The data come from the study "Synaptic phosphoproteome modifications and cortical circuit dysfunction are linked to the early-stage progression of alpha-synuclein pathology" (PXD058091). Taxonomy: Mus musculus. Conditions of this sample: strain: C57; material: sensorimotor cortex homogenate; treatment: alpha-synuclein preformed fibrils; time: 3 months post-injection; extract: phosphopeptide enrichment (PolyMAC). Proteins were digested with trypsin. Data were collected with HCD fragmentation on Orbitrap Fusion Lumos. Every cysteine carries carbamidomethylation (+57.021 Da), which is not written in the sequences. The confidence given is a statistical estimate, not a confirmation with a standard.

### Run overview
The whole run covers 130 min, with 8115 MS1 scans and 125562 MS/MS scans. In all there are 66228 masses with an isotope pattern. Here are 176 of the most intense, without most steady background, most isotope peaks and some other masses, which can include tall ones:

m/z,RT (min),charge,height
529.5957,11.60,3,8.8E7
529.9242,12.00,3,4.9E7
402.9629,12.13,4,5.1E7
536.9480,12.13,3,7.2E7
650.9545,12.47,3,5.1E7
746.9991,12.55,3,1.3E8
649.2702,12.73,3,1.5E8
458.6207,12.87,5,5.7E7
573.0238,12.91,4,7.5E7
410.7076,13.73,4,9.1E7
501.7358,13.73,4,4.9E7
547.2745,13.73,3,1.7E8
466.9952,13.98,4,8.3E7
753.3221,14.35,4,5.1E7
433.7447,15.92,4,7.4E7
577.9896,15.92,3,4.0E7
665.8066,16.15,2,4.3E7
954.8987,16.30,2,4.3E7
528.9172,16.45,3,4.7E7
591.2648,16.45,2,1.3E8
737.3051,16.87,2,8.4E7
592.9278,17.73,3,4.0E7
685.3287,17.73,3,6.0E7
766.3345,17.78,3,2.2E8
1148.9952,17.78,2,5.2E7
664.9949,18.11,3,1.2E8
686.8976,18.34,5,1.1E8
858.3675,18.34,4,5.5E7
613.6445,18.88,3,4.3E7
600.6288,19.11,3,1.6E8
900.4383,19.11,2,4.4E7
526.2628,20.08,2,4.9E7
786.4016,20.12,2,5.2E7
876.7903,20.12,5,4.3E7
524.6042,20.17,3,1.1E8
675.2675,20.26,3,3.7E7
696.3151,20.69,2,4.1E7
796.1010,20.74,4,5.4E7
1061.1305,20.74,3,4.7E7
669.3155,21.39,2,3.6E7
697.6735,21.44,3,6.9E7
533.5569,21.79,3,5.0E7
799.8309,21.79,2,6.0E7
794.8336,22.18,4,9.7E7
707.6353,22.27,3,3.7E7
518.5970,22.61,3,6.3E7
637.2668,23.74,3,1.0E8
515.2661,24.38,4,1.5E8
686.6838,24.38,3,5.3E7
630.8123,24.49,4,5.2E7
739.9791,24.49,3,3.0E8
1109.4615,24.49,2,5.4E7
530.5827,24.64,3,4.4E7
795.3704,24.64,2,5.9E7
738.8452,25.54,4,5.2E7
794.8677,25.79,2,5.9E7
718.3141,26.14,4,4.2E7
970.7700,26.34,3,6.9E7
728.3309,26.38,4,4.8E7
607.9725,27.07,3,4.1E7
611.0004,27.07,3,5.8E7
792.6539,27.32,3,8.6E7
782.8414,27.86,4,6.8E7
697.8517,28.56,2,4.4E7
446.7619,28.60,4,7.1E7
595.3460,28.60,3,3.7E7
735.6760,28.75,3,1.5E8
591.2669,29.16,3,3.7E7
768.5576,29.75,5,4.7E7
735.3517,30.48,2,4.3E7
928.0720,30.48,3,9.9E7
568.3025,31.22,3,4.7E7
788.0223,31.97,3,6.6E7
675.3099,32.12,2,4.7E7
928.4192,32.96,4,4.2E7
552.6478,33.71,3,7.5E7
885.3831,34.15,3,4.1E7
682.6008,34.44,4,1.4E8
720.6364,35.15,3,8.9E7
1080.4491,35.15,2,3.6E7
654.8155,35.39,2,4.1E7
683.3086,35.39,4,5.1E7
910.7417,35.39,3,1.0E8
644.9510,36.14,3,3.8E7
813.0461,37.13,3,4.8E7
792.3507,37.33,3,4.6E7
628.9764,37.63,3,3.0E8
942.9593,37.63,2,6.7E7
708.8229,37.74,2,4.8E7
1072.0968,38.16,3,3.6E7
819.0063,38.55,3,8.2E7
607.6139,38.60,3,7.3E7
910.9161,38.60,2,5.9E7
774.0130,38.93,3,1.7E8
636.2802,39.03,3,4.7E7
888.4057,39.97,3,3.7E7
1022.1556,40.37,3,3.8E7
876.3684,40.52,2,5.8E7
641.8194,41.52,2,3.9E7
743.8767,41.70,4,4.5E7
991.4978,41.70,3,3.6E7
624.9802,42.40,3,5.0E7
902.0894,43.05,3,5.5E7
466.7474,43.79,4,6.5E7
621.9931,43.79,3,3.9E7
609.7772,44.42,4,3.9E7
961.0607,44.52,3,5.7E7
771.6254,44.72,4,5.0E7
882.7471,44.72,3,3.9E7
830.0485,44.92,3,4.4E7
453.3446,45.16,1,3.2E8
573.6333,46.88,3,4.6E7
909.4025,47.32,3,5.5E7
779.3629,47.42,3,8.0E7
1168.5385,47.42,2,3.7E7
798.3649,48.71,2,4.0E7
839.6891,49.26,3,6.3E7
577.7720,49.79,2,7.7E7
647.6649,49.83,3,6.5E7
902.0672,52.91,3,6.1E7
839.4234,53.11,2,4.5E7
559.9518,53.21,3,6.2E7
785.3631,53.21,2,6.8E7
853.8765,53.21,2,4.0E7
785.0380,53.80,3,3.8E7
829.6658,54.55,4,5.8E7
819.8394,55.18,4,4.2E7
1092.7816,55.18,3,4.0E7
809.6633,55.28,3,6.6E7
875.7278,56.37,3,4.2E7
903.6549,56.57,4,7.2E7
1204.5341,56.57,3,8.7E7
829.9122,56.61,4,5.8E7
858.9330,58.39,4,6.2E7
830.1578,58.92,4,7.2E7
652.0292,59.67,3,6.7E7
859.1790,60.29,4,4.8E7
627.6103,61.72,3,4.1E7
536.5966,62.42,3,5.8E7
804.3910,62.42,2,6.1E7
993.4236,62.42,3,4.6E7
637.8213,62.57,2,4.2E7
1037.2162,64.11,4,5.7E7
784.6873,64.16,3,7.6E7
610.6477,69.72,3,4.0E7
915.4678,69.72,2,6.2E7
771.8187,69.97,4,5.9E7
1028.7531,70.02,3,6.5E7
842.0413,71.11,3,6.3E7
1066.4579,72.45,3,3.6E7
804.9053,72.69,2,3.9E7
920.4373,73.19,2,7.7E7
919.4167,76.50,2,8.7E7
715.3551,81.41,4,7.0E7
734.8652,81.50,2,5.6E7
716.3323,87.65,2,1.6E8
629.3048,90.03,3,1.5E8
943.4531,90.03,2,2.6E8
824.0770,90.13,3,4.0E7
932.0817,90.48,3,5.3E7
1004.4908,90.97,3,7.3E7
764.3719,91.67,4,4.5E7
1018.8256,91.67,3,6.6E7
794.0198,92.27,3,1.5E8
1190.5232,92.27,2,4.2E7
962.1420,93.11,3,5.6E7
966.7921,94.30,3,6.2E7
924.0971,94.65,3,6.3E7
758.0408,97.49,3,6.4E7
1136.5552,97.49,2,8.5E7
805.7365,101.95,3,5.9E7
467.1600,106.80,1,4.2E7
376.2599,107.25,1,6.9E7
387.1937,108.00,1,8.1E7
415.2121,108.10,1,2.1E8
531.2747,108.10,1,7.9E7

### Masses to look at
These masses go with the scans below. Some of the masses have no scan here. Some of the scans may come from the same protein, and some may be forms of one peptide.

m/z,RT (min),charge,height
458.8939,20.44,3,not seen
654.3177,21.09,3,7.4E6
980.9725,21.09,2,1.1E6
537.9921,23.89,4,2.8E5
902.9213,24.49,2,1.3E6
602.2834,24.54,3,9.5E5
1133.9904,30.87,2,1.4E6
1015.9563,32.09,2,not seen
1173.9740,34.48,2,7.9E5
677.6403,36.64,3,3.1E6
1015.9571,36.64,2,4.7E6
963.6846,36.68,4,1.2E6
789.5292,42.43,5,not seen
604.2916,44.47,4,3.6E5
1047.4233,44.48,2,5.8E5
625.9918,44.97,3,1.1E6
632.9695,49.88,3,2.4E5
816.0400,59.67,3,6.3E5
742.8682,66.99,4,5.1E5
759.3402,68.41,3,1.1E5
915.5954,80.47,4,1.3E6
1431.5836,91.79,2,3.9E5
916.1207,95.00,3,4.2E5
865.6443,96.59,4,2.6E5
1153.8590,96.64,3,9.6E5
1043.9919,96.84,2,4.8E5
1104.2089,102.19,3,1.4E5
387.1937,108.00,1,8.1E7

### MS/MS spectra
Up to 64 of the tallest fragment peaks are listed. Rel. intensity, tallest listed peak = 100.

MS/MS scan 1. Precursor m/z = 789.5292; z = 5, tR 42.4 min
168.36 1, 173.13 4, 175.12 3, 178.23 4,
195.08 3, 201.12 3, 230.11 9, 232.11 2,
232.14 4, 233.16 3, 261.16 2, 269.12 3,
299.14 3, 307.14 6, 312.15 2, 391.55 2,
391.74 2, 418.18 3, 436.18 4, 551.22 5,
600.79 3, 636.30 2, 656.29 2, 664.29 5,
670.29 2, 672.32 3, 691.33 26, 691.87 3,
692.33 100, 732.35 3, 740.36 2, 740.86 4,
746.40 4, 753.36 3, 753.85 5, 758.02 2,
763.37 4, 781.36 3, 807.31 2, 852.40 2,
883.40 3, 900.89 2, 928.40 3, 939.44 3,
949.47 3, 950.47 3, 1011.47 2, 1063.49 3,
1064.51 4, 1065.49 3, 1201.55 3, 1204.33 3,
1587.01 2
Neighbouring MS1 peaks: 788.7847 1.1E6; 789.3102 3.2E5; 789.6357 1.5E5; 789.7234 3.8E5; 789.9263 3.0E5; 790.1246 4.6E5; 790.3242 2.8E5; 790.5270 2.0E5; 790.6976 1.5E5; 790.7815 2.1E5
Peptide: none found

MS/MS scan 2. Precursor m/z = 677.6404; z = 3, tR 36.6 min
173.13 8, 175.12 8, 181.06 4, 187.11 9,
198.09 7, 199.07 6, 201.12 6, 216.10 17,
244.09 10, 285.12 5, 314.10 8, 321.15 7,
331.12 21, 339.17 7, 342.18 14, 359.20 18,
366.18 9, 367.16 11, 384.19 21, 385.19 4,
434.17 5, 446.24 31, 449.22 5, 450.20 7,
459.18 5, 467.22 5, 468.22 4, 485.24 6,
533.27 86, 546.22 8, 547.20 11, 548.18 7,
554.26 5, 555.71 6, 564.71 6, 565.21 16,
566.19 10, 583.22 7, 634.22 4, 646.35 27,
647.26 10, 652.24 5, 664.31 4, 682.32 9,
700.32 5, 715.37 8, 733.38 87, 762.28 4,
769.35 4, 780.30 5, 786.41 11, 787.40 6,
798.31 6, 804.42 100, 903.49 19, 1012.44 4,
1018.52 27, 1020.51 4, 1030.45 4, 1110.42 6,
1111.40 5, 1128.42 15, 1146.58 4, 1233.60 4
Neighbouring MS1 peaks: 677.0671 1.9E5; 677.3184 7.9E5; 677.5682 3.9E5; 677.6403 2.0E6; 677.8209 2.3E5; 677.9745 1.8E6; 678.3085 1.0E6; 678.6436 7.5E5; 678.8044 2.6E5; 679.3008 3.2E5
Peptide: QSS[Phospho]VTSQSQDVASLSSPSR
Reliability: 0.90
Fragment annotation:
m/z 173.13: internal-VT-28
m/z 175.12: y(1)
m/z 198.09: b(2)-18
m/z 199.07: b(2)-17
m/z 201.12: internal-VT
m/z 216.10: b(2)
m/z 244.09: internal-QD
m/z 285.12: b(3)-98
m/z 331.12: internal-SQD
m/z 342.18: y(3)-17
m/z 359.20: y(3)
m/z 384.19: b(4)-98
m/z 446.24: y(4)
m/z 459.18: internal-QSQD
m/z 485.24: b(5)-98
m/z 533.27: y(5)
m/z 565.21: b(5)-18
m/z 566.19: b(5)-17
m/z 583.22: b(5)
m/z 646.35: y(6)
m/z 652.24: b(6)-18
m/z 700.32: b(7)-98
m/z 715.37: y(7)-18
m/z 733.38: y(7)
m/z 780.30: b(7)-18
m/z 786.41: y(8)-18
m/z 787.40: y(8)-17
m/z 798.31: b(7)
m/z 804.42: y(8)
m/z 903.49: y(9)
m/z 1018.52: y(10)
m/z 1030.45: b(10)-98
m/z 1110.42: b(10)-18
m/z 1111.40: b(10)-17
m/z 1128.42: b(10)
m/z 1146.58: y(11)
m/z 1233.60: y(12)

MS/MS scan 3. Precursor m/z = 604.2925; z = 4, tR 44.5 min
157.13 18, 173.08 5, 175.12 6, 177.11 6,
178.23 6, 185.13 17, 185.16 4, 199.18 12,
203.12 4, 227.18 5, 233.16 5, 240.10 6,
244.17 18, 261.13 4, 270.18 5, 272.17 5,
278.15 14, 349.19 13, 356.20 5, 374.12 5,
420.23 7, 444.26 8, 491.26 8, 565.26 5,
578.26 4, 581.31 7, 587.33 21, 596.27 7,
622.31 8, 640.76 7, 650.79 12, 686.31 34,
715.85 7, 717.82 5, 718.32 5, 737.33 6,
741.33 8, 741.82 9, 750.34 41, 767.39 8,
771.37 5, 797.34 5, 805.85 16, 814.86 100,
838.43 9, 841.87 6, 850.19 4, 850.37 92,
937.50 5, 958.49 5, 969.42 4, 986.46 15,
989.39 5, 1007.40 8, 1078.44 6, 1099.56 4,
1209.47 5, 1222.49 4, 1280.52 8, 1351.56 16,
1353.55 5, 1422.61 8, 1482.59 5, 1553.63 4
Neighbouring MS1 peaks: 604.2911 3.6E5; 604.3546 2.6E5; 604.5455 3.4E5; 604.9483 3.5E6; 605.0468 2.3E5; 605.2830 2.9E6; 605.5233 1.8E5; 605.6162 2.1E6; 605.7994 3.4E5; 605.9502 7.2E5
Peptide: IIVNSHS[Phospho]PASSAAISQQDFHPK
Reliability: 0.35
Other possibilities: IIVNSHSPASS[Phospho]AAISQQDFHPK (0.10); IIVNSHSPAS[Phospho]SAAISQQDFHPK (0.10); IIVNS[Phospho]HSPASSAAISQQDFHPK (0.05)
Positional isomers that this scan does not fully resolve.
Fragment annotation (first sequence):
m/z 199.18: a(2)
m/z 227.18: b(2)
m/z 244.17: y(2)
m/z 578.26: b(11)-18^2
m/z 771.37: y(6)
m/z 986.46: y(8)
m/z 1099.56: y(9)
Probably mixed in: LAEQAERYDDMAAAMK [z=3] - b(2) 185.13, y(2) 278.15, y(3) 349.19, y(4) 420.23, y(5) 491.26, y(6) 622.31, y(7) 737.33

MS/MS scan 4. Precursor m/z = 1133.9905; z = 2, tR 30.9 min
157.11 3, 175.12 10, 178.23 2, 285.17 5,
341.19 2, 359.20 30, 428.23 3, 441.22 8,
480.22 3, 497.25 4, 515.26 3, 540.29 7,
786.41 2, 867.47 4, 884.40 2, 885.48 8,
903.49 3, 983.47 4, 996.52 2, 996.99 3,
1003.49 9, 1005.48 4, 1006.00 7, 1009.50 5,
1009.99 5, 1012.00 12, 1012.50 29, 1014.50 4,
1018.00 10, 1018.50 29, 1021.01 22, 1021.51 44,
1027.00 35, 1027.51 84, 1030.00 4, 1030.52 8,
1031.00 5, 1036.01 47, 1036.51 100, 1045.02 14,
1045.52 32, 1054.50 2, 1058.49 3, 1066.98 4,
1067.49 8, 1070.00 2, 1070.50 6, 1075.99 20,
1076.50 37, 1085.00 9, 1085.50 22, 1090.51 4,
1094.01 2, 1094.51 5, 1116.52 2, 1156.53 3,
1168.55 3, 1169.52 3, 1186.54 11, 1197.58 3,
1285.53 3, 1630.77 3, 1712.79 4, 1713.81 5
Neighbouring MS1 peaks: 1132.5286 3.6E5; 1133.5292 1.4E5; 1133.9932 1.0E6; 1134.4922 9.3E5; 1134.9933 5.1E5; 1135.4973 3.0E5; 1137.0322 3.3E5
Peptide: RQSS[Phospho]VTSQSQDVASLSS[Phospho]PSR
Reliability: 0.45
Other possibilities: RQS[Phospho]SVTSQSQDVASLSS[Phospho]PSR (0.30)
Positional isomers that this scan does not fully resolve.
Fragment annotation (first sequence):
m/z 157.11: y(1)-18
m/z 175.12: y(1)
m/z 285.17: b(2)
m/z 341.19: y(3)-18
m/z 359.20: y(3)
m/z 428.23: y(4)-98
m/z 441.22: b(4)-98
m/z 515.26: y(5)-98
m/z 540.29: b(5)-98
m/z 786.41: y(8)-98
m/z 884.40: y(8)
m/z 885.48: y(9)-98
m/z 983.47: y(9)
m/z 1085.00: precursor-98^2
m/z 1085.50: precursor-98^2 isotope
m/z 1169.52: b(10)
m/z 1186.54: b(11)-98

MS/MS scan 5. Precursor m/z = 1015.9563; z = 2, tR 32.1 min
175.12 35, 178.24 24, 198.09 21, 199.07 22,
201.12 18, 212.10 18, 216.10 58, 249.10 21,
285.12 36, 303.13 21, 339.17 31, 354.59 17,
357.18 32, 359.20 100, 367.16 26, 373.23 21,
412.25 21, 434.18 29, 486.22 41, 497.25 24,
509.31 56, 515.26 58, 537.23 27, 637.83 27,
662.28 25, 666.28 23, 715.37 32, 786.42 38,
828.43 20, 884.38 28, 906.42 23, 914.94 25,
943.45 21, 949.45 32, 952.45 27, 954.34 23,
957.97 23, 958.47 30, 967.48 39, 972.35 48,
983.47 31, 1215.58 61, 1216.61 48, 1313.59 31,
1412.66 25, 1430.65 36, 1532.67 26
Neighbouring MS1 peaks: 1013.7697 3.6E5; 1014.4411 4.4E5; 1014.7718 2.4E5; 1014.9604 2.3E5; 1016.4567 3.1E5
Same neutral mass as scan 2, at another charge, but 5 min earlier. A modification may sit on another residue here, which would move the fragments between the two sites. Shared peaks include that scan's b(2), y(1) and y(3).
Peptide: QSSVTSQSQDVASLSS[Phospho]PSR
Reliability: 0.90
Other possibilities: QSSVTSQSQDVASLS[Phospho]SPSR (0.05)
Positional isomers that this scan does not fully resolve.
Fragment annotation (first sequence):
m/z 175.12: y(1)
m/z 198.09: b(2)-18
m/z 199.07: b(2)-17
m/z 201.12: internal-VT
m/z 216.10: b(2)
m/z 285.12: b(3)-18
m/z 303.13: b(3)
m/z 359.20: y(3)
m/z 486.22: b(5)-17
m/z 515.26: y(5)-98
m/z 715.37: y(7)-98
m/z 786.42: y(8)-98
m/z 884.38: y(8)
m/z 983.47: y(9)
m/z 1215.58: y(12)-98
m/z 1313.59: y(12)

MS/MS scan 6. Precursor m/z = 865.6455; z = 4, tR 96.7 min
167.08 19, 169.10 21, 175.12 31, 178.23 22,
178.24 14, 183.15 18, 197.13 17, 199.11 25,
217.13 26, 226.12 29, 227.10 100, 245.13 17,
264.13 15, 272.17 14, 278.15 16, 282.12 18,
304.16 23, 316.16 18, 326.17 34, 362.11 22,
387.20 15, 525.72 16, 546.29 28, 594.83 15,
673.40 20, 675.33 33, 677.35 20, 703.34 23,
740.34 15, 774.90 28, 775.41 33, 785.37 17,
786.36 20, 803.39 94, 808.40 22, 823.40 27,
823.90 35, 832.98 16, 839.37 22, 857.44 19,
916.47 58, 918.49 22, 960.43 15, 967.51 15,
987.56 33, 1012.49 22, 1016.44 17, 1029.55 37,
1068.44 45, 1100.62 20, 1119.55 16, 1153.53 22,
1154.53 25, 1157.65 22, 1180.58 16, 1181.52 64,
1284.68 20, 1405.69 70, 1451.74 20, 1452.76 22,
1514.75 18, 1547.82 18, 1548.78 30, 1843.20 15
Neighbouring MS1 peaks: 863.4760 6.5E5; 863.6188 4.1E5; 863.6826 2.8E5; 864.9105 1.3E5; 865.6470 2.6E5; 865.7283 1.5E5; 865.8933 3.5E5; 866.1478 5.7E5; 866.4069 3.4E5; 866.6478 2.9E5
Peptide: SGHLGSGEGGN[Deamidated]GGLPFAACSPPS[Phospho]PSALIQELEER
Reliability: 0.90
Fragment annotation:
m/z 175.12: y(1)
m/z 282.12: b(3)
m/z 304.16: y(2)
m/z 316.16: internal-PFA
m/z 362.11: internal-PPS[Phospho]
m/z 387.20: internal-PFAA
m/z 525.72: b(13)-18^2
m/z 546.29: y(4)
m/z 675.33: y(5)
m/z 677.35: y(12)-98^2
m/z 740.34: b(17)-17^2
m/z 785.37: y(6)-18
m/z 786.36: y(6)-17
m/z 803.39: y(6)
m/z 823.40: y(14)^2
m/z 823.90: y(14)^2 isotope
m/z 839.37: b(10)
m/z 916.47: y(7)
m/z 1029.55: y(8)
m/z 1068.44: b(13)
m/z 1153.53: a(14)
m/z 1154.53: a(14) isotope
m/z 1181.52: b(14)
m/z 1284.68: y(11)
m/z 1547.82: y(14)-98

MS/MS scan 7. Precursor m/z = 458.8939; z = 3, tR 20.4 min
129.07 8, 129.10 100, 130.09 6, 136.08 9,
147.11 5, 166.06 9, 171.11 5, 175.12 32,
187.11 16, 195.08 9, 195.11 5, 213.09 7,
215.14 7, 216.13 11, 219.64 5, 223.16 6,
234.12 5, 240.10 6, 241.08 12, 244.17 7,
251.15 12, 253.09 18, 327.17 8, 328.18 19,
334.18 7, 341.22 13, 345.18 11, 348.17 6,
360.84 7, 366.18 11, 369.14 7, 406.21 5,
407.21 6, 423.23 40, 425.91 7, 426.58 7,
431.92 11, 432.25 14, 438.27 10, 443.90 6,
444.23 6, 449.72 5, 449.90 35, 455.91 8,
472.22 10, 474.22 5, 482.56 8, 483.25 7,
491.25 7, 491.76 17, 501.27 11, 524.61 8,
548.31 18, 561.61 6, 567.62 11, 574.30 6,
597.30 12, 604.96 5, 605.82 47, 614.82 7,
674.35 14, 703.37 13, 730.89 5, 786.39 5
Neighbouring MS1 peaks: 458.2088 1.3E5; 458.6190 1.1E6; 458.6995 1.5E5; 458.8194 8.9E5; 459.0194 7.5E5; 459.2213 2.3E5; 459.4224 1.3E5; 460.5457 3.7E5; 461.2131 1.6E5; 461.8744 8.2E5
Peptide: KGTS[Phospho]PGSELPPPK
Reliability: 0.50
Other possibilities: KGTSPGS[Phospho]ELPPPK (0.35); KGT[Phospho]SPGSELPPPK (0.10)
Positional isomers that this scan does not fully resolve.
Fragment annotation (first sequence):
m/z 129.10: y(1)-18
m/z 130.09: y(1)-17
m/z 147.11: y(1)
m/z 171.11: y(3)^2
m/z 219.64: y(4)^2
m/z 244.17: y(2)
m/z 341.22: y(3)
m/z 438.27: y(4)
m/z 597.30: b(7)-98

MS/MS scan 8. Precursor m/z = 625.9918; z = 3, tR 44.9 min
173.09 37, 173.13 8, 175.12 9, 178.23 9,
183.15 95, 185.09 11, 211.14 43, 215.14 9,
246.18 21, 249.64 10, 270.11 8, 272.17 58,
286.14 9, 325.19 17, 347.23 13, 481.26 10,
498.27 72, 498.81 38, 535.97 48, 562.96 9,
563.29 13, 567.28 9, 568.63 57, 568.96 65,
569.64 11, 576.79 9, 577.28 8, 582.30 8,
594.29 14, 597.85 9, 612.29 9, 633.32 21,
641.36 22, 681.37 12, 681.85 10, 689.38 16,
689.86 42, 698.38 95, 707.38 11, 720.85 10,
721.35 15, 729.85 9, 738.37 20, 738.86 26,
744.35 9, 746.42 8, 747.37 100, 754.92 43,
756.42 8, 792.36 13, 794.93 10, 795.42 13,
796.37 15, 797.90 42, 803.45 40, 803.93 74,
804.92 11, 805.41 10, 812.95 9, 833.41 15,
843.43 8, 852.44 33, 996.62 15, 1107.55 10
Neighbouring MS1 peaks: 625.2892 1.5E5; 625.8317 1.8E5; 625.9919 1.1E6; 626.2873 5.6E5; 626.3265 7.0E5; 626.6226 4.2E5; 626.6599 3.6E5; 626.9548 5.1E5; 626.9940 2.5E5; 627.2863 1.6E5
Peptide: ATPLNSES[Phospho]PVRTPVTVK
Reliability: 0.95
Fragment annotation:
m/z 173.09: b(2)
m/z 215.14: y(4)-17^2
m/z 246.18: y(2)
m/z 325.19: internal-PLN
m/z 347.23: y(3)
m/z 498.81: y(9)^2
m/z 567.28: b(6)-17
m/z 568.63: y(15)^3
m/z 568.96: y(15)^3 isotope
m/z 582.30: y(10)^2
m/z 597.85: y(11)-98^2
m/z 641.36: y(12)-98^2
m/z 698.38: y(13)-98^2
m/z 738.37: y(13)-18^2
m/z 738.86: y(13)-17^2
m/z 747.37: y(13)^2
m/z 754.92: y(14)-98^2
m/z 803.45: y(15)-98^2
m/z 843.43: y(15)-18^2
m/z 852.44: y(15)^2
m/z 996.62: y(9)

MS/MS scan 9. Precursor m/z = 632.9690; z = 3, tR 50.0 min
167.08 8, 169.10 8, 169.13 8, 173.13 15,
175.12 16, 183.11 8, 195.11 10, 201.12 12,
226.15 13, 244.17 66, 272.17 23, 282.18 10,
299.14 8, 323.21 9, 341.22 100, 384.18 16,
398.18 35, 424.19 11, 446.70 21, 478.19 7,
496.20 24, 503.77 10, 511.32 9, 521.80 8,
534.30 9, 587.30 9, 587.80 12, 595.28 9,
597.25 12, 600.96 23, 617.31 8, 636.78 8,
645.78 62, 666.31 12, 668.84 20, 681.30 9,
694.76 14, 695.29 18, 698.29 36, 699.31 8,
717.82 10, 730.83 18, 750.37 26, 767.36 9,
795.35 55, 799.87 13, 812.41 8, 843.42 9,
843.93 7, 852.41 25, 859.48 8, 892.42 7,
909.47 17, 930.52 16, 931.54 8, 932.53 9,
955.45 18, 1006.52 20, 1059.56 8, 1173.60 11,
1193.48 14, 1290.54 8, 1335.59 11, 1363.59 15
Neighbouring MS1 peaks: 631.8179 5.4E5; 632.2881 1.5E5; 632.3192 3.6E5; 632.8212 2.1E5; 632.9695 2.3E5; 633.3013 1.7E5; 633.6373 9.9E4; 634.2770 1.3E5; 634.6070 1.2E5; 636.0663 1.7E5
Peptide: ISVYYNEAT[Phospho]GGKYVPR
Reliability: 0.99
Fragment annotation:
m/z 173.13: a(2)
m/z 175.12: y(1)
m/z 183.11: b(2)-18
m/z 201.12: b(2)
m/z 272.17: y(2)
m/z 282.18: b(3)-18
m/z 478.19: internal-YNEA
m/z 534.30: y(4)
m/z 587.30: y(11)-98^2
m/z 587.80: y(11)-98^2 isotope
m/z 668.84: y(12)-98^2
m/z 717.82: y(12)^2
m/z 750.37: y(13)-98^2
m/z 843.42: y(15)-98^2
m/z 859.48: y(8)-98
m/z 930.52: y(9)-98
m/z 1059.56: y(10)-98
m/z 1173.60: y(11)-98
m/z 1335.59: a(12)
m/z 1363.59: b(12)

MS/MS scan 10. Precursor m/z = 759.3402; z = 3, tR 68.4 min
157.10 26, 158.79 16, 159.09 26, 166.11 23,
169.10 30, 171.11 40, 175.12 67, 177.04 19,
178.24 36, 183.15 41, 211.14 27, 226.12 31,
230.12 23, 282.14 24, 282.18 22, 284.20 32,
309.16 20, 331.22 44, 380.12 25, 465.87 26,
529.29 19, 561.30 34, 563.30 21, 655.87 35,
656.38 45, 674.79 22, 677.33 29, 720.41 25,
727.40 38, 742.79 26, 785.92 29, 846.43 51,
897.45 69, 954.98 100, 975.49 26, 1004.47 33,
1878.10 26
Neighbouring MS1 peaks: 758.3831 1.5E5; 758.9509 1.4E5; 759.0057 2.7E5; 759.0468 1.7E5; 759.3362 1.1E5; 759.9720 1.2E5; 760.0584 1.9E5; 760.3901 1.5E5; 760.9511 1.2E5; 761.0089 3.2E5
Peptide: not identified

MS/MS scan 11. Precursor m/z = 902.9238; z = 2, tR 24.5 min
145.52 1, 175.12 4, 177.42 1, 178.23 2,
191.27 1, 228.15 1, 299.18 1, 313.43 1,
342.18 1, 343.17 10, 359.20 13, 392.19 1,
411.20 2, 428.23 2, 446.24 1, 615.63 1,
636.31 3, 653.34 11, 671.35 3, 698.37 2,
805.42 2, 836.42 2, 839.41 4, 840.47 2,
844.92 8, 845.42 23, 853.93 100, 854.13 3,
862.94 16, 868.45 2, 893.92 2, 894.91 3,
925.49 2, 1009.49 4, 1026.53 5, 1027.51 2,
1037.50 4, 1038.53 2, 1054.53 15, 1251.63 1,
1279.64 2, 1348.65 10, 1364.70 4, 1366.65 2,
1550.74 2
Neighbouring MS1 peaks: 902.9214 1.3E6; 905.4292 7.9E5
Peptide: RADLNQGIGEPQS[Phospho]PSR
Reliability: 0.99
Fragment annotation:
m/z 175.12: y(1)
m/z 228.15: b(2)
m/z 342.18: y(3)-17
m/z 343.17: b(3)
m/z 359.20: y(3)
m/z 428.23: y(4)-98
m/z 653.34: y(6)-98
m/z 698.37: b(6)
m/z 839.41: y(8)-98
m/z 853.93: precursor-98^2
m/z 893.92: precursor-18^2
m/z 925.49: b(9)
m/z 1009.49: y(10)-98
m/z 1026.53: a(10)
m/z 1037.50: b(10)-17
m/z 1054.53: b(10)
m/z 1279.64: b(12)
m/z 1348.65: b(13)-98
m/z 1364.70: y(13)-98

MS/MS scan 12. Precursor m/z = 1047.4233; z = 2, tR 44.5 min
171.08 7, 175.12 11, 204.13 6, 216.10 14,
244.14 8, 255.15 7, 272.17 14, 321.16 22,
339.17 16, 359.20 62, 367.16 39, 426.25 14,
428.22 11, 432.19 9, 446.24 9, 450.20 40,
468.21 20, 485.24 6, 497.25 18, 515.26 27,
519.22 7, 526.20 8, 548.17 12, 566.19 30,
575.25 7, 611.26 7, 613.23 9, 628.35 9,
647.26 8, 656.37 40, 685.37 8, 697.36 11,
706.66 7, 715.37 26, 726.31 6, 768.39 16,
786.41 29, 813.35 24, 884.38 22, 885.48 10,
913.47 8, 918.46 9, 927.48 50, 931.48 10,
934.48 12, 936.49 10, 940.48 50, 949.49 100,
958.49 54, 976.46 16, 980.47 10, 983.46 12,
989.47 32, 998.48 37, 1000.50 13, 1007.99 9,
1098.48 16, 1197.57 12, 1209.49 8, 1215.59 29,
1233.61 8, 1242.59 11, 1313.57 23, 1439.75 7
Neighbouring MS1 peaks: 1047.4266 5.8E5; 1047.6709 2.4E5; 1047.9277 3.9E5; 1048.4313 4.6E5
Peptide: [Gln->pyro-Glu]-QSS[Phospho]VTSQSQDVASLSS[Phospho]PSR
Reliability: 0.45
Other possibilities: [Gln->pyro-Glu]-QS[Phospho]SVTSQSQDVASLSS[Phospho]PSR (0.30); [Gln->pyro-Glu]-QSS[Phospho]VTSQSQDVASLS[Phospho]SPSR (0.05); [Gln->pyro-Glu]-QSSVT[Phospho]SQSQDVASLSS[Phospho]PSR (0.05)
Positional isomers that this scan does not fully resolve.
Fragment annotation (first sequence):
m/z 171.08: a(2)
m/z 175.12: y(1)
m/z 244.14: y(2)-18
m/z 359.20: y(3)
m/z 367.16: b(4)-98
m/z 428.22: y(4)-98
m/z 468.21: b(5)-98
m/z 515.26: y(5)-98
m/z 526.20: y(4)
m/z 548.17: b(5)-18
m/z 566.19: b(5)
m/z 613.23: y(5)
m/z 628.35: y(6)-98
m/z 715.37: y(7)-98
m/z 726.31: y(6)
m/z 786.41: y(8)-98
m/z 813.35: y(7)
m/z 884.38: y(8)
m/z 885.48: y(9)-98
m/z 983.46: y(9)
m/z 1000.50: y(10)-98
m/z 1098.48: y(10)
m/z 1215.59: y(12)-98
m/z 1313.57: y(12)

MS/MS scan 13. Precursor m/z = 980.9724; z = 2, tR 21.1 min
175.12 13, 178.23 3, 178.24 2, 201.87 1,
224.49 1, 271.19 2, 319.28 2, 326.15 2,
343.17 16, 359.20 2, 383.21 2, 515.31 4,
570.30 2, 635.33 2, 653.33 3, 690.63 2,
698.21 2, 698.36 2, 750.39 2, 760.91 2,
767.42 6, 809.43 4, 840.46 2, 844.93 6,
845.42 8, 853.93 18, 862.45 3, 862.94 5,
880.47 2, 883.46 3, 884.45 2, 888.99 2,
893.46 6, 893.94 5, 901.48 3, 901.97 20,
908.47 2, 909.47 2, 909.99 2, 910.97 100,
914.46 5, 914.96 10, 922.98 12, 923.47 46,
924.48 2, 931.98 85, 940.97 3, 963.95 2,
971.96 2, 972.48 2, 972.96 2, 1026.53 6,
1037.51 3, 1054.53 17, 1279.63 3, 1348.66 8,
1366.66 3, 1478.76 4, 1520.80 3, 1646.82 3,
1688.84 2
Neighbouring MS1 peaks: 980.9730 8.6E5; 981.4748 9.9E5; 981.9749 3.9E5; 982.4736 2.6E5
Compared with scan 11, this peptide measures about 156.10 Da heavier. The peaks in common include scan 11's b(3), b(6), b(10), b(12) and y(1). Shifted by that mass: that scan's y(3) to 515.31 (y(4) here).
Peptide: RADLNQGIGEPQS[Phospho]PSRR
Reliability: 0.85
Other possibilities: RADLNQGIGEPQSPS[Phospho]RR (0.15)
Positional isomers that this scan does not fully resolve.
Fragment annotation (first sequence):
m/z 175.12: y(1)
m/z 326.15: b(3)-17
m/z 343.17: b(3)
m/z 515.31: y(4)
m/z 570.30: b(5)
m/z 698.36: b(6)
m/z 760.91: y(14)-98^2
m/z 809.43: y(7)-98
m/z 844.93: b(16)-98^2
m/z 845.42: b(16)-98^2 isotope
m/z 853.93: y(16)-98^2
m/z 931.98: precursor-98^2
m/z 971.96: precursor-18^2
m/z 1026.53: a(10)
m/z 1037.51: b(10)-17
m/z 1054.53: b(10)
m/z 1279.63: b(12)
m/z 1348.66: b(13)-98
m/z 1520.80: y(14)-98
m/z 1688.84: b(16)-98

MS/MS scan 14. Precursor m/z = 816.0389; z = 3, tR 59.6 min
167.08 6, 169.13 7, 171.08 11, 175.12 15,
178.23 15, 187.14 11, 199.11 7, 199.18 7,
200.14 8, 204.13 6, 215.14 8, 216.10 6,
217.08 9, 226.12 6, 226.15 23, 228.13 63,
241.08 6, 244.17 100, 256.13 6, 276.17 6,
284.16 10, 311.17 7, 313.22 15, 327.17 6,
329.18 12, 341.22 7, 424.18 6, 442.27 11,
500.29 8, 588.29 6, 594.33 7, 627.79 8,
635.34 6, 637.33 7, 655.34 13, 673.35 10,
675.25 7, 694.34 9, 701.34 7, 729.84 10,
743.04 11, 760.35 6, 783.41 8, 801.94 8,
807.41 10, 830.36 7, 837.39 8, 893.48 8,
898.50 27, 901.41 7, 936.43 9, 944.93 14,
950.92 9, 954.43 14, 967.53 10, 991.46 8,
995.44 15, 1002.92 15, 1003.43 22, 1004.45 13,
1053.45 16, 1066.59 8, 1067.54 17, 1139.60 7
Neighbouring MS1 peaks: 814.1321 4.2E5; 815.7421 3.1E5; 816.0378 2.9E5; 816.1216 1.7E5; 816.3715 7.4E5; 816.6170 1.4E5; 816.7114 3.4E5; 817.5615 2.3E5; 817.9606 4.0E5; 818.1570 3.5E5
Peptide: GGLLTSEEDSGFSTS[Phospho]PKDNSLPK
Reliability: 0.80
Other possibilities: GGLLTSEEDSGFS[Phospho]TSPKDNSLPK (0.05)
Positional isomers that this scan does not fully resolve.
Fragment annotation (first sequence):
m/z 200.14: a(3)
m/z 226.15: y(2)-18
m/z 228.13: b(3)
m/z 244.17: y(2)
m/z 313.22: a(4)
m/z 341.22: b(4)
m/z 442.27: b(5)
m/z 655.34: y(6)-18
m/z 673.35: y(6)
m/z 830.36: y(15)^2
m/z 898.50: y(8)
m/z 967.53: y(9)-98
m/z 1002.92: y(18)^2
m/z 1003.43: y(18)^2 isotope
m/z 1004.45: y(19)-98^2
m/z 1053.45: y(19)^2

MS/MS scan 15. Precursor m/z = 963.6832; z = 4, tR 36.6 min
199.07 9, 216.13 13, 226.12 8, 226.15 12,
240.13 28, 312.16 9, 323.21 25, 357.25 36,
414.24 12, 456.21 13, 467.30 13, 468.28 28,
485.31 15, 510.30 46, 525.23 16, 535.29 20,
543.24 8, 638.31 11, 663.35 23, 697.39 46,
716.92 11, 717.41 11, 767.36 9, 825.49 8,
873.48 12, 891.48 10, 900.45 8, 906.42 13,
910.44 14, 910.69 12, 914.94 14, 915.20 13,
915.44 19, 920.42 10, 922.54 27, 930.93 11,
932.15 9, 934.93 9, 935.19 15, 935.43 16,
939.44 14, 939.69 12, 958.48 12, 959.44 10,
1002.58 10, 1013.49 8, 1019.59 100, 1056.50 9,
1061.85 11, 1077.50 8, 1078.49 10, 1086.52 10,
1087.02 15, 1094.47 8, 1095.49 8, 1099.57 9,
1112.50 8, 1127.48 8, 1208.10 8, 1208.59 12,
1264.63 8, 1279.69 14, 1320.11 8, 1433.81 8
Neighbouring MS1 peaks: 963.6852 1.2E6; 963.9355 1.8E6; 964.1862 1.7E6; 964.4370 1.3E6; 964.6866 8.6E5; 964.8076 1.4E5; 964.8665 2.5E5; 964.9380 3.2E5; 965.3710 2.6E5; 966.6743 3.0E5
Peptide: ES[Phospho]EKSLENETLNKEEDCHS[Phospho]PTSKPPKPDQPLK
Reliability: 0.40
Other possibilities: ESEKS[Phospho]LENETLNKEEDCHS[Phospho]PTSKPPKPDQPLK (0.25); ESEKSLENET[Phospho]LNKEEDCHS[Phospho]PTSKPPKPDQPLK (0.15)
Positional isomers that this scan does not fully resolve.
Fragment annotation (first sequence):
m/z 199.07: b(2)-98
m/z 323.21: internal-KPP
m/z 357.25: y(3)
m/z 414.24: internal-PTSK
m/z 456.21: b(4)-98
m/z 467.30: y(4)-18
m/z 468.28: y(4)-17
m/z 485.31: y(4)
m/z 510.30: y(9)^2
m/z 535.29: internal-PPKPD
m/z 543.24: b(5)-98
m/z 663.35: internal-PPKPDQ
m/z 697.39: y(6)
m/z 716.92: y(13)^2
m/z 825.49: y(7)
m/z 922.54: y(8)
m/z 1019.59: y(9)
m/z 1086.52: y(19)-98^2
m/z 1087.02: y(19)-98^2 isotope

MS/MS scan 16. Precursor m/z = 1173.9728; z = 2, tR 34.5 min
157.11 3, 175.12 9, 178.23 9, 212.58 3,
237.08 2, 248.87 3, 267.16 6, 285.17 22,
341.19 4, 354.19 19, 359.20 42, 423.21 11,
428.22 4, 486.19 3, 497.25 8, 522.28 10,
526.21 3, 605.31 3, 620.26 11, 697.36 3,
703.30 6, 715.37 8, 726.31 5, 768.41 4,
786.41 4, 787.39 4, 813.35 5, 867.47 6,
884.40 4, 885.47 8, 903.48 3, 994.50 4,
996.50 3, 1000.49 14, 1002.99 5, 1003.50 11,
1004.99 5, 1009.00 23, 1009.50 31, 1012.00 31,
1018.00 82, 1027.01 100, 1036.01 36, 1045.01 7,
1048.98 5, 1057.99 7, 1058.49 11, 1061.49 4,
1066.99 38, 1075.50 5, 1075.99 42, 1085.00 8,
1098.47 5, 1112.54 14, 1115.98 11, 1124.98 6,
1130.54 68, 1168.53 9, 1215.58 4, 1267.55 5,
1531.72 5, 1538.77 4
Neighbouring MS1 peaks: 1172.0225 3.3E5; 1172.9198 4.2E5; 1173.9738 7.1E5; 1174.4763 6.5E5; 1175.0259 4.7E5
Relative to scan 5, the neutral mass is about 316.03 Da heavier. The peaks in common include that scan's y(1), y(3) and y(8).
Peptide: RQS[Phospho]S[Phospho]VTSQSQDVASLSS[Phospho]PSR
Reliability: 0.75
Fragment annotation:
m/z 157.11: y(1)-18
m/z 175.12: y(1)
m/z 267.16: b(2)-18
m/z 285.17: b(2)
m/z 341.19: y(3)-18
m/z 354.19: b(3)-98
m/z 359.20: y(3)
m/z 428.22: y(4)-98
m/z 526.21: y(4)
m/z 620.26: b(5)-98
m/z 715.37: y(7)-98
m/z 726.31: y(6)
m/z 786.41: y(8)-98
m/z 813.35: y(7)
m/z 884.40: y(8)
m/z 885.47: y(9)-98
m/z 1098.47: y(10)
m/z 1124.98: precursor-98^2
m/z 1215.58: y(12)-98
m/z 1531.72: y(15)-98

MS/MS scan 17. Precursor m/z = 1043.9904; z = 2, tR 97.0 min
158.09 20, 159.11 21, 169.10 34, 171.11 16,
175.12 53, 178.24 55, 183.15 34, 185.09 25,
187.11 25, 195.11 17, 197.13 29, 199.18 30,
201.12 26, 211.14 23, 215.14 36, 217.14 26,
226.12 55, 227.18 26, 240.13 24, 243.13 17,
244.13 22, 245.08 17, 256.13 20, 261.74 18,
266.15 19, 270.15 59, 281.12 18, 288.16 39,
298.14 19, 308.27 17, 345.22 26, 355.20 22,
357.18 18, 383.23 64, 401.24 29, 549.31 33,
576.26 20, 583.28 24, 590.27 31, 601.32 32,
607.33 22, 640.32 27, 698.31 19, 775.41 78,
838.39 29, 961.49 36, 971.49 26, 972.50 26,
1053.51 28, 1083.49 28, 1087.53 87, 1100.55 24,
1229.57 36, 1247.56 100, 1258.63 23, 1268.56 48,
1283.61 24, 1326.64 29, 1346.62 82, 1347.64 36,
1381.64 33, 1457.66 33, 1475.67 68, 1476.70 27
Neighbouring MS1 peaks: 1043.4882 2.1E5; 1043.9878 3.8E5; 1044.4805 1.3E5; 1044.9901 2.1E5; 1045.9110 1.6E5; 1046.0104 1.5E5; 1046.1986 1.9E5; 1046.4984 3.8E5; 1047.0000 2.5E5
Peptide: SVTLLEVCGS[Phospho]WPEGFGLR
Reliability: 0.99
Fragment annotation:
m/z 158.09: y(1)-17
m/z 159.11: a(2)
m/z 169.10: b(2)-18
m/z 171.11: internal-GL
m/z 175.12: y(1)
m/z 187.11: b(2)
m/z 197.13: internal-TL-18
m/z 199.18: internal-LL-28
m/z 201.12: internal-VT
m/z 215.14: internal-TL
m/z 227.18: internal-LL
m/z 243.13: internal-LE
m/z 270.15: b(3)-18
m/z 288.16: b(3)
m/z 345.22: y(3)
m/z 383.23: b(4)-18
m/z 401.24: b(4)
m/z 549.31: y(5)
m/z 775.41: y(7)
m/z 961.49: y(8)
m/z 1087.53: y(10)-98
m/z 1247.56: y(11)-98
m/z 1346.62: y(12)-98
m/z 1475.67: y(13)-98

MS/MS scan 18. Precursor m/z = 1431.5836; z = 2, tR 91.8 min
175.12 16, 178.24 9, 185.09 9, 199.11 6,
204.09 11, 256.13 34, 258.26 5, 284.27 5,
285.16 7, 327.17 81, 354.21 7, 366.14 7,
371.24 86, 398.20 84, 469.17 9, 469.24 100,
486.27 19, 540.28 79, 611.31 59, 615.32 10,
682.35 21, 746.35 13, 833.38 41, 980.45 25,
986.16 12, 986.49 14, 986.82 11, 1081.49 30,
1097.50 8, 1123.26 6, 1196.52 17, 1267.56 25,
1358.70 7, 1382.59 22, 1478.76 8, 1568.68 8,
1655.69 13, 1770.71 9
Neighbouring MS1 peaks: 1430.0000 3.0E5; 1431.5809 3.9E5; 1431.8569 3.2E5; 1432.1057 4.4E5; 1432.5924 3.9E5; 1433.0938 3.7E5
Peptide: [Acetyl]-AAAAAAAAAAGDS[Phospho]DSWDADTFSMEDPVR
Reliability: 0.95
Fragment annotation:
m/z 175.12: y(1)
m/z 185.09: b(2)
m/z 256.13: b(3)
m/z 285.16: internal-AAAA
m/z 327.17: b(4)
m/z 354.21: y(3)-17
m/z 371.24: y(3)
m/z 398.20: b(5)
m/z 469.24: b(6)
m/z 486.27: y(4)
m/z 540.28: b(7)
m/z 611.31: b(8)
m/z 615.32: y(5)
m/z 682.35: b(9)
m/z 746.35: y(6)
m/z 833.38: y(7)
m/z 980.45: y(8)
m/z 1081.49: y(9)
m/z 1196.52: y(10)
m/z 1267.56: y(11)
m/z 1382.59: y(12)
m/z 1568.68: y(13)
m/z 1655.69: y(14)
m/z 1770.71: y(15)

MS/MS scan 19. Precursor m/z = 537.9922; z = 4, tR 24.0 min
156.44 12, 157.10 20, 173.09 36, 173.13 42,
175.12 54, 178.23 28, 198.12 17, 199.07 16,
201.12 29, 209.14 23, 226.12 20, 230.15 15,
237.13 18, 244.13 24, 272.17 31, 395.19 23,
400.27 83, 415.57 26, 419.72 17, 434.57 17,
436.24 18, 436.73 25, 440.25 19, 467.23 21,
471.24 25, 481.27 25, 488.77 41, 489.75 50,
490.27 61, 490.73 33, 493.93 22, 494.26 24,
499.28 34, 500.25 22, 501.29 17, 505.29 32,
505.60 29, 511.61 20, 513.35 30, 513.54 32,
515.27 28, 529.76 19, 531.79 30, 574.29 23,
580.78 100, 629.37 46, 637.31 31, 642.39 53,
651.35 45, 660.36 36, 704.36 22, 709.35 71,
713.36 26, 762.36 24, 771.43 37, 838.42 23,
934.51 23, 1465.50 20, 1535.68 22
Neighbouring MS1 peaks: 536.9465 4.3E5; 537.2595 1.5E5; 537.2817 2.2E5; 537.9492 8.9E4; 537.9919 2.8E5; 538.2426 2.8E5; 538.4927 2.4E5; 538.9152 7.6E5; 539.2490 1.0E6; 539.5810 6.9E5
Peptide: TASETRSEGS[Phospho]EYEEIPKR
Reliability: 0.30
Other possibilities: TASETRS[Phospho]EGSEYEEIPKR (0.25); TAS[Phospho]ETRSEGSEYEEIPKR (0.25); TASET[Phospho]RSEGSEYEEIPKR (0.15)
Positional isomers that this scan does not fully resolve.
Fragment annotation (first sequence):
m/z 173.09: b(2)
m/z 175.12: y(1)
m/z 400.27: y(3)
m/z 513.35: y(4)
m/z 642.39: y(5)
m/z 771.43: y(6)
m/z 934.51: y(7)

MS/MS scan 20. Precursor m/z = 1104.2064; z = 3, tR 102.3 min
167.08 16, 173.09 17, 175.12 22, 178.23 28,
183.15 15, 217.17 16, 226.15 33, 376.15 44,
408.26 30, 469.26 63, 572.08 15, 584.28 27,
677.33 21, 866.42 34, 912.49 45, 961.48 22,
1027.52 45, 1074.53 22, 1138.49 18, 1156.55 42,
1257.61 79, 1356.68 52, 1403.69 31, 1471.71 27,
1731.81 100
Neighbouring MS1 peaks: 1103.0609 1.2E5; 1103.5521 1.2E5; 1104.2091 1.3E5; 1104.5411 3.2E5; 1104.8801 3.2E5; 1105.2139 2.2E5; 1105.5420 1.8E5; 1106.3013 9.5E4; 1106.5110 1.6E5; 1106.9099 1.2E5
Peptide: LPKS[Phospho]PPYTAFLGNLPYDVTEDSIKDFFR
Reliability: 0.80
Other possibilities: LPKSPPYT[Phospho]AFLGNLPYDVTEDSIKDFFR (0.05)
Positional isomers that this scan does not fully resolve.
Fragment annotation (first sequence):
m/z 173.09: internal-TA
m/z 175.12: y(1)
m/z 183.15: a(2)
m/z 226.15: internal-PK
m/z 376.15: internal-PYD
m/z 408.26: b(4)-98
m/z 469.26: y(3)
m/z 584.28: y(4)
m/z 677.33: internal-PPYTAF
m/z 866.42: y(14)^2
m/z 912.49: y(7)
m/z 1027.52: y(8)
m/z 1156.55: y(9)
m/z 1257.61: y(10)
m/z 1356.68: y(11)
m/z 1471.71: y(12)
m/z 1731.81: y(14)

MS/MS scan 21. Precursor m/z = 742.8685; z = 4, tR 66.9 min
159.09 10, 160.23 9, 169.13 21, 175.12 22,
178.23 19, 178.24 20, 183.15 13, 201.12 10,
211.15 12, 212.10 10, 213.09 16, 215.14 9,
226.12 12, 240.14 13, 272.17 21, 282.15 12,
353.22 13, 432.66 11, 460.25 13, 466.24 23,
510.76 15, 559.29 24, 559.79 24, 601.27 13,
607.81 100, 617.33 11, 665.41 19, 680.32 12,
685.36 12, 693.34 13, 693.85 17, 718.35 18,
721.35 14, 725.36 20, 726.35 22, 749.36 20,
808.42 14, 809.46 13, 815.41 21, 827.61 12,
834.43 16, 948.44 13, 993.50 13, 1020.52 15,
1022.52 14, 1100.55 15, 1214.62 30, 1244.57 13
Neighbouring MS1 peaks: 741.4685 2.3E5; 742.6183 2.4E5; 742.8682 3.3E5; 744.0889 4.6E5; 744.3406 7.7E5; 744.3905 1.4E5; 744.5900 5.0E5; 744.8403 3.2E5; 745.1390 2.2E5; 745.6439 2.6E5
Peptide: LPPASTPTSPSSPGLS[Phospho]PVPPPDKVDGFSR with an M+1 precursor
Reliability: 0.20
Other possibilities: LPPASTPTS[Phospho]PSSPGLSPVPPPDKVDGFSR with an M+1 precursor (0.20); LPPASTPTSPSS[Phospho]PGLSPVPPPDKVDGFSR with an M+1 precursor (0.15); LPPAST[Phospho]PTSPSSPGLSPVPPPDKVDGFSR with an M+1 precursor (0.15)
Positional isomers that this scan does not fully resolve.
Fragment annotation (first sequence):
m/z 175.12: y(1)
m/z 183.15: a(2)
m/z 211.15: b(2)
m/z 466.24: y(4)
m/z 510.76: y(9)^2
m/z 559.29: y(10)^2
m/z 559.79: y(10)^2 isotope
m/z 607.81: y(11)^2
m/z 808.42: y(7)
m/z 834.43: b(9)-18
m/z 1020.52: y(9)
m/z 1100.55: y(10)-17
m/z 1214.62: y(11)

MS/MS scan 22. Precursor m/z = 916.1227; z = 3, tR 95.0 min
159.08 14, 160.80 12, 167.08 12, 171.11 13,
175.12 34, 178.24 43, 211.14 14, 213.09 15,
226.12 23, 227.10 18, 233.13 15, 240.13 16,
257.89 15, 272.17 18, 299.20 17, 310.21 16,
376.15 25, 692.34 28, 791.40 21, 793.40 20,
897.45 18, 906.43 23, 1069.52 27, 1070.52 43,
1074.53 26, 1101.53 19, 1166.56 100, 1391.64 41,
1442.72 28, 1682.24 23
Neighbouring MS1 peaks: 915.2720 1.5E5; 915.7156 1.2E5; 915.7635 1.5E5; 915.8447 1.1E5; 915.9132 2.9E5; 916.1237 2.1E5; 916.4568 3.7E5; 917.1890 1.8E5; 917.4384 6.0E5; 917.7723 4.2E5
Peptide: LPKS[Phospho]PPYTAFLGNLPYDVTEDSIK with an M+1 precursor
Reliability: 0.70
Other possibilities: LPKSPPY[Phospho]TAFLGNLPYDVTEDSIK with an M+1 precursor (0.10); LPKSPPYT[Phospho]AFLGNLPYDVTEDSIK with an M+1 precursor (0.10)
Positional isomers that this scan does not fully resolve.
Fragment annotation (first sequence):
m/z 211.14: b(2)
m/z 376.15: internal-PYD
m/z 692.34: y(6)
m/z 791.40: y(7)
m/z 906.43: y(8)
m/z 1069.52: y(9)
m/z 1070.52: y(9) isotope
m/z 1166.56: y(10)

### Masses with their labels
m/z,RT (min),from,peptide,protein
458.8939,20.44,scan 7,KGTS[Phospho]PGSELPPPK (site uncertain),Prrc2a
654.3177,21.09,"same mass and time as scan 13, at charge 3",RADLNQGIGEPQS[Phospho]PSRR (site uncertain),Efhd2
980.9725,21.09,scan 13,RADLNQGIGEPQS[Phospho]PSRR (site uncertain),Efhd2
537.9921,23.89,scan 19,TASETRSEGS[Phospho]EYEEIPKR (site uncertain),Prrc2a
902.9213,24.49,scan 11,RADLNQGIGEPQS[Phospho]PSR,Efhd2
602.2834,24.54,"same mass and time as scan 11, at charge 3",RADLNQGIGEPQS[Phospho]PSR,Efhd2
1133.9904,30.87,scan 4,RQSS[Phospho]VTSQSQDVASLSS[Phospho]PSR (only a guess),"Atp2b2, if the peptide is right"
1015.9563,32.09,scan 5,QSSVTSQSQDVASLSS[Phospho]PSR (site uncertain),Atp2b2
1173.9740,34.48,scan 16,RQS[Phospho]S[Phospho]VTSQSQDVASLSS[Phospho]PSR (uncertain),"Atp2b2, if the peptide is right"
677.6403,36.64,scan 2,QSS[Phospho]VTSQSQDVASLSSPSR,Atp2b2
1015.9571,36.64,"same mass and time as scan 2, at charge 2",QSS[Phospho]VTSQSQDVASLSSPSR,Atp2b2
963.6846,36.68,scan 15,ES[Phospho]EKSLENETLNKEEDCHS[Phospho]PTSKPPKPDQPLK (only a guess),"Eif4b, if the peptide is right"
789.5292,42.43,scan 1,unassigned,-
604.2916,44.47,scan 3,IIVNSHS[Phospho]PASSAAISQQDFHPK (only a guess),"Usp24, if the peptide is right"
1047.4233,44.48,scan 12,[Gln->pyro-Glu]-QSS[Phospho]VTSQSQDVASLSS[Phospho]PSR (site uncertain),Atp2b2
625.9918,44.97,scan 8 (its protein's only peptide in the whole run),ATPLNSES[Phospho]PVRTPVTVK,C2cd2 (rests on one peptide)
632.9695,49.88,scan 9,ISVYYNEAT[Phospho]GGKYVPR,Tubb5
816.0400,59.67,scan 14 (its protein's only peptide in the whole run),GGLLTSEEDSGFSTS[Phospho]PKDNSLPK (site uncertain),Znf148 (rests on one peptide)
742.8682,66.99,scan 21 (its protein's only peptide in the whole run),LPPASTPTSPSSPGLS[Phospho]PVPPPDKVDGFSR with an M+1 precursor (only a guess),"Ppp2r5b, if the peptide is right (rests on one peptide)"
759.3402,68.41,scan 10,unassigned,-
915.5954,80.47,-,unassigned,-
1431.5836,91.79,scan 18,[Acetyl]-AAAAAAAAAAGDS[Phospho]DSWDADTFSMEDPVR,Eif3j1 (or a close relative)
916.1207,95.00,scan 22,LPKS[Phospho]PPYTAFLGNLPYDVTEDSIK with an M+1 precursor (site uncertain),Eif4b
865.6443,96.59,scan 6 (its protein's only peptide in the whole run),SGHLGSGEGGN[Deamidated]GGLPFAACSPPS[Phospho]PSALIQELEER,Lzts3 (rests on one peptide)
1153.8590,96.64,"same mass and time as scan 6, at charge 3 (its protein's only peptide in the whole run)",SGHLGSGEGGN[Deamidated]GGLPFAACSPPS[Phospho]PSALIQELEER,Lzts3 (rests on one peptide)
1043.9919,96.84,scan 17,SVTLLEVCGS[Phospho]WPEGFGLR,Bcas3
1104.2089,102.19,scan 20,LPKS[Phospho]PPYTAFLGNLPYDVTEDSIKDFFR (site uncertain),Eif4b
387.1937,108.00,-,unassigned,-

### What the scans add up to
- Scans 7 and 19: 2 peptides of Protein PRRC2A (Prrc2a, Q7TSC1). These scans cover residues 375-387 and 1081-1098 of its 2158 residues.
- Scans 11 and 13: 2 peptides of EF-hand domain-containing protein D2 (Efhd2, Q9D8Y0). These scans cover residues 62-78 of its 240 residues.
- Scans 20 and 22: 2 peptides of Eukaryotic translation initiation factor 4B (Eif4b, Q8BGD9). These scans cover residues 90-117 of its 611 residues. Scan 15 may belong here too.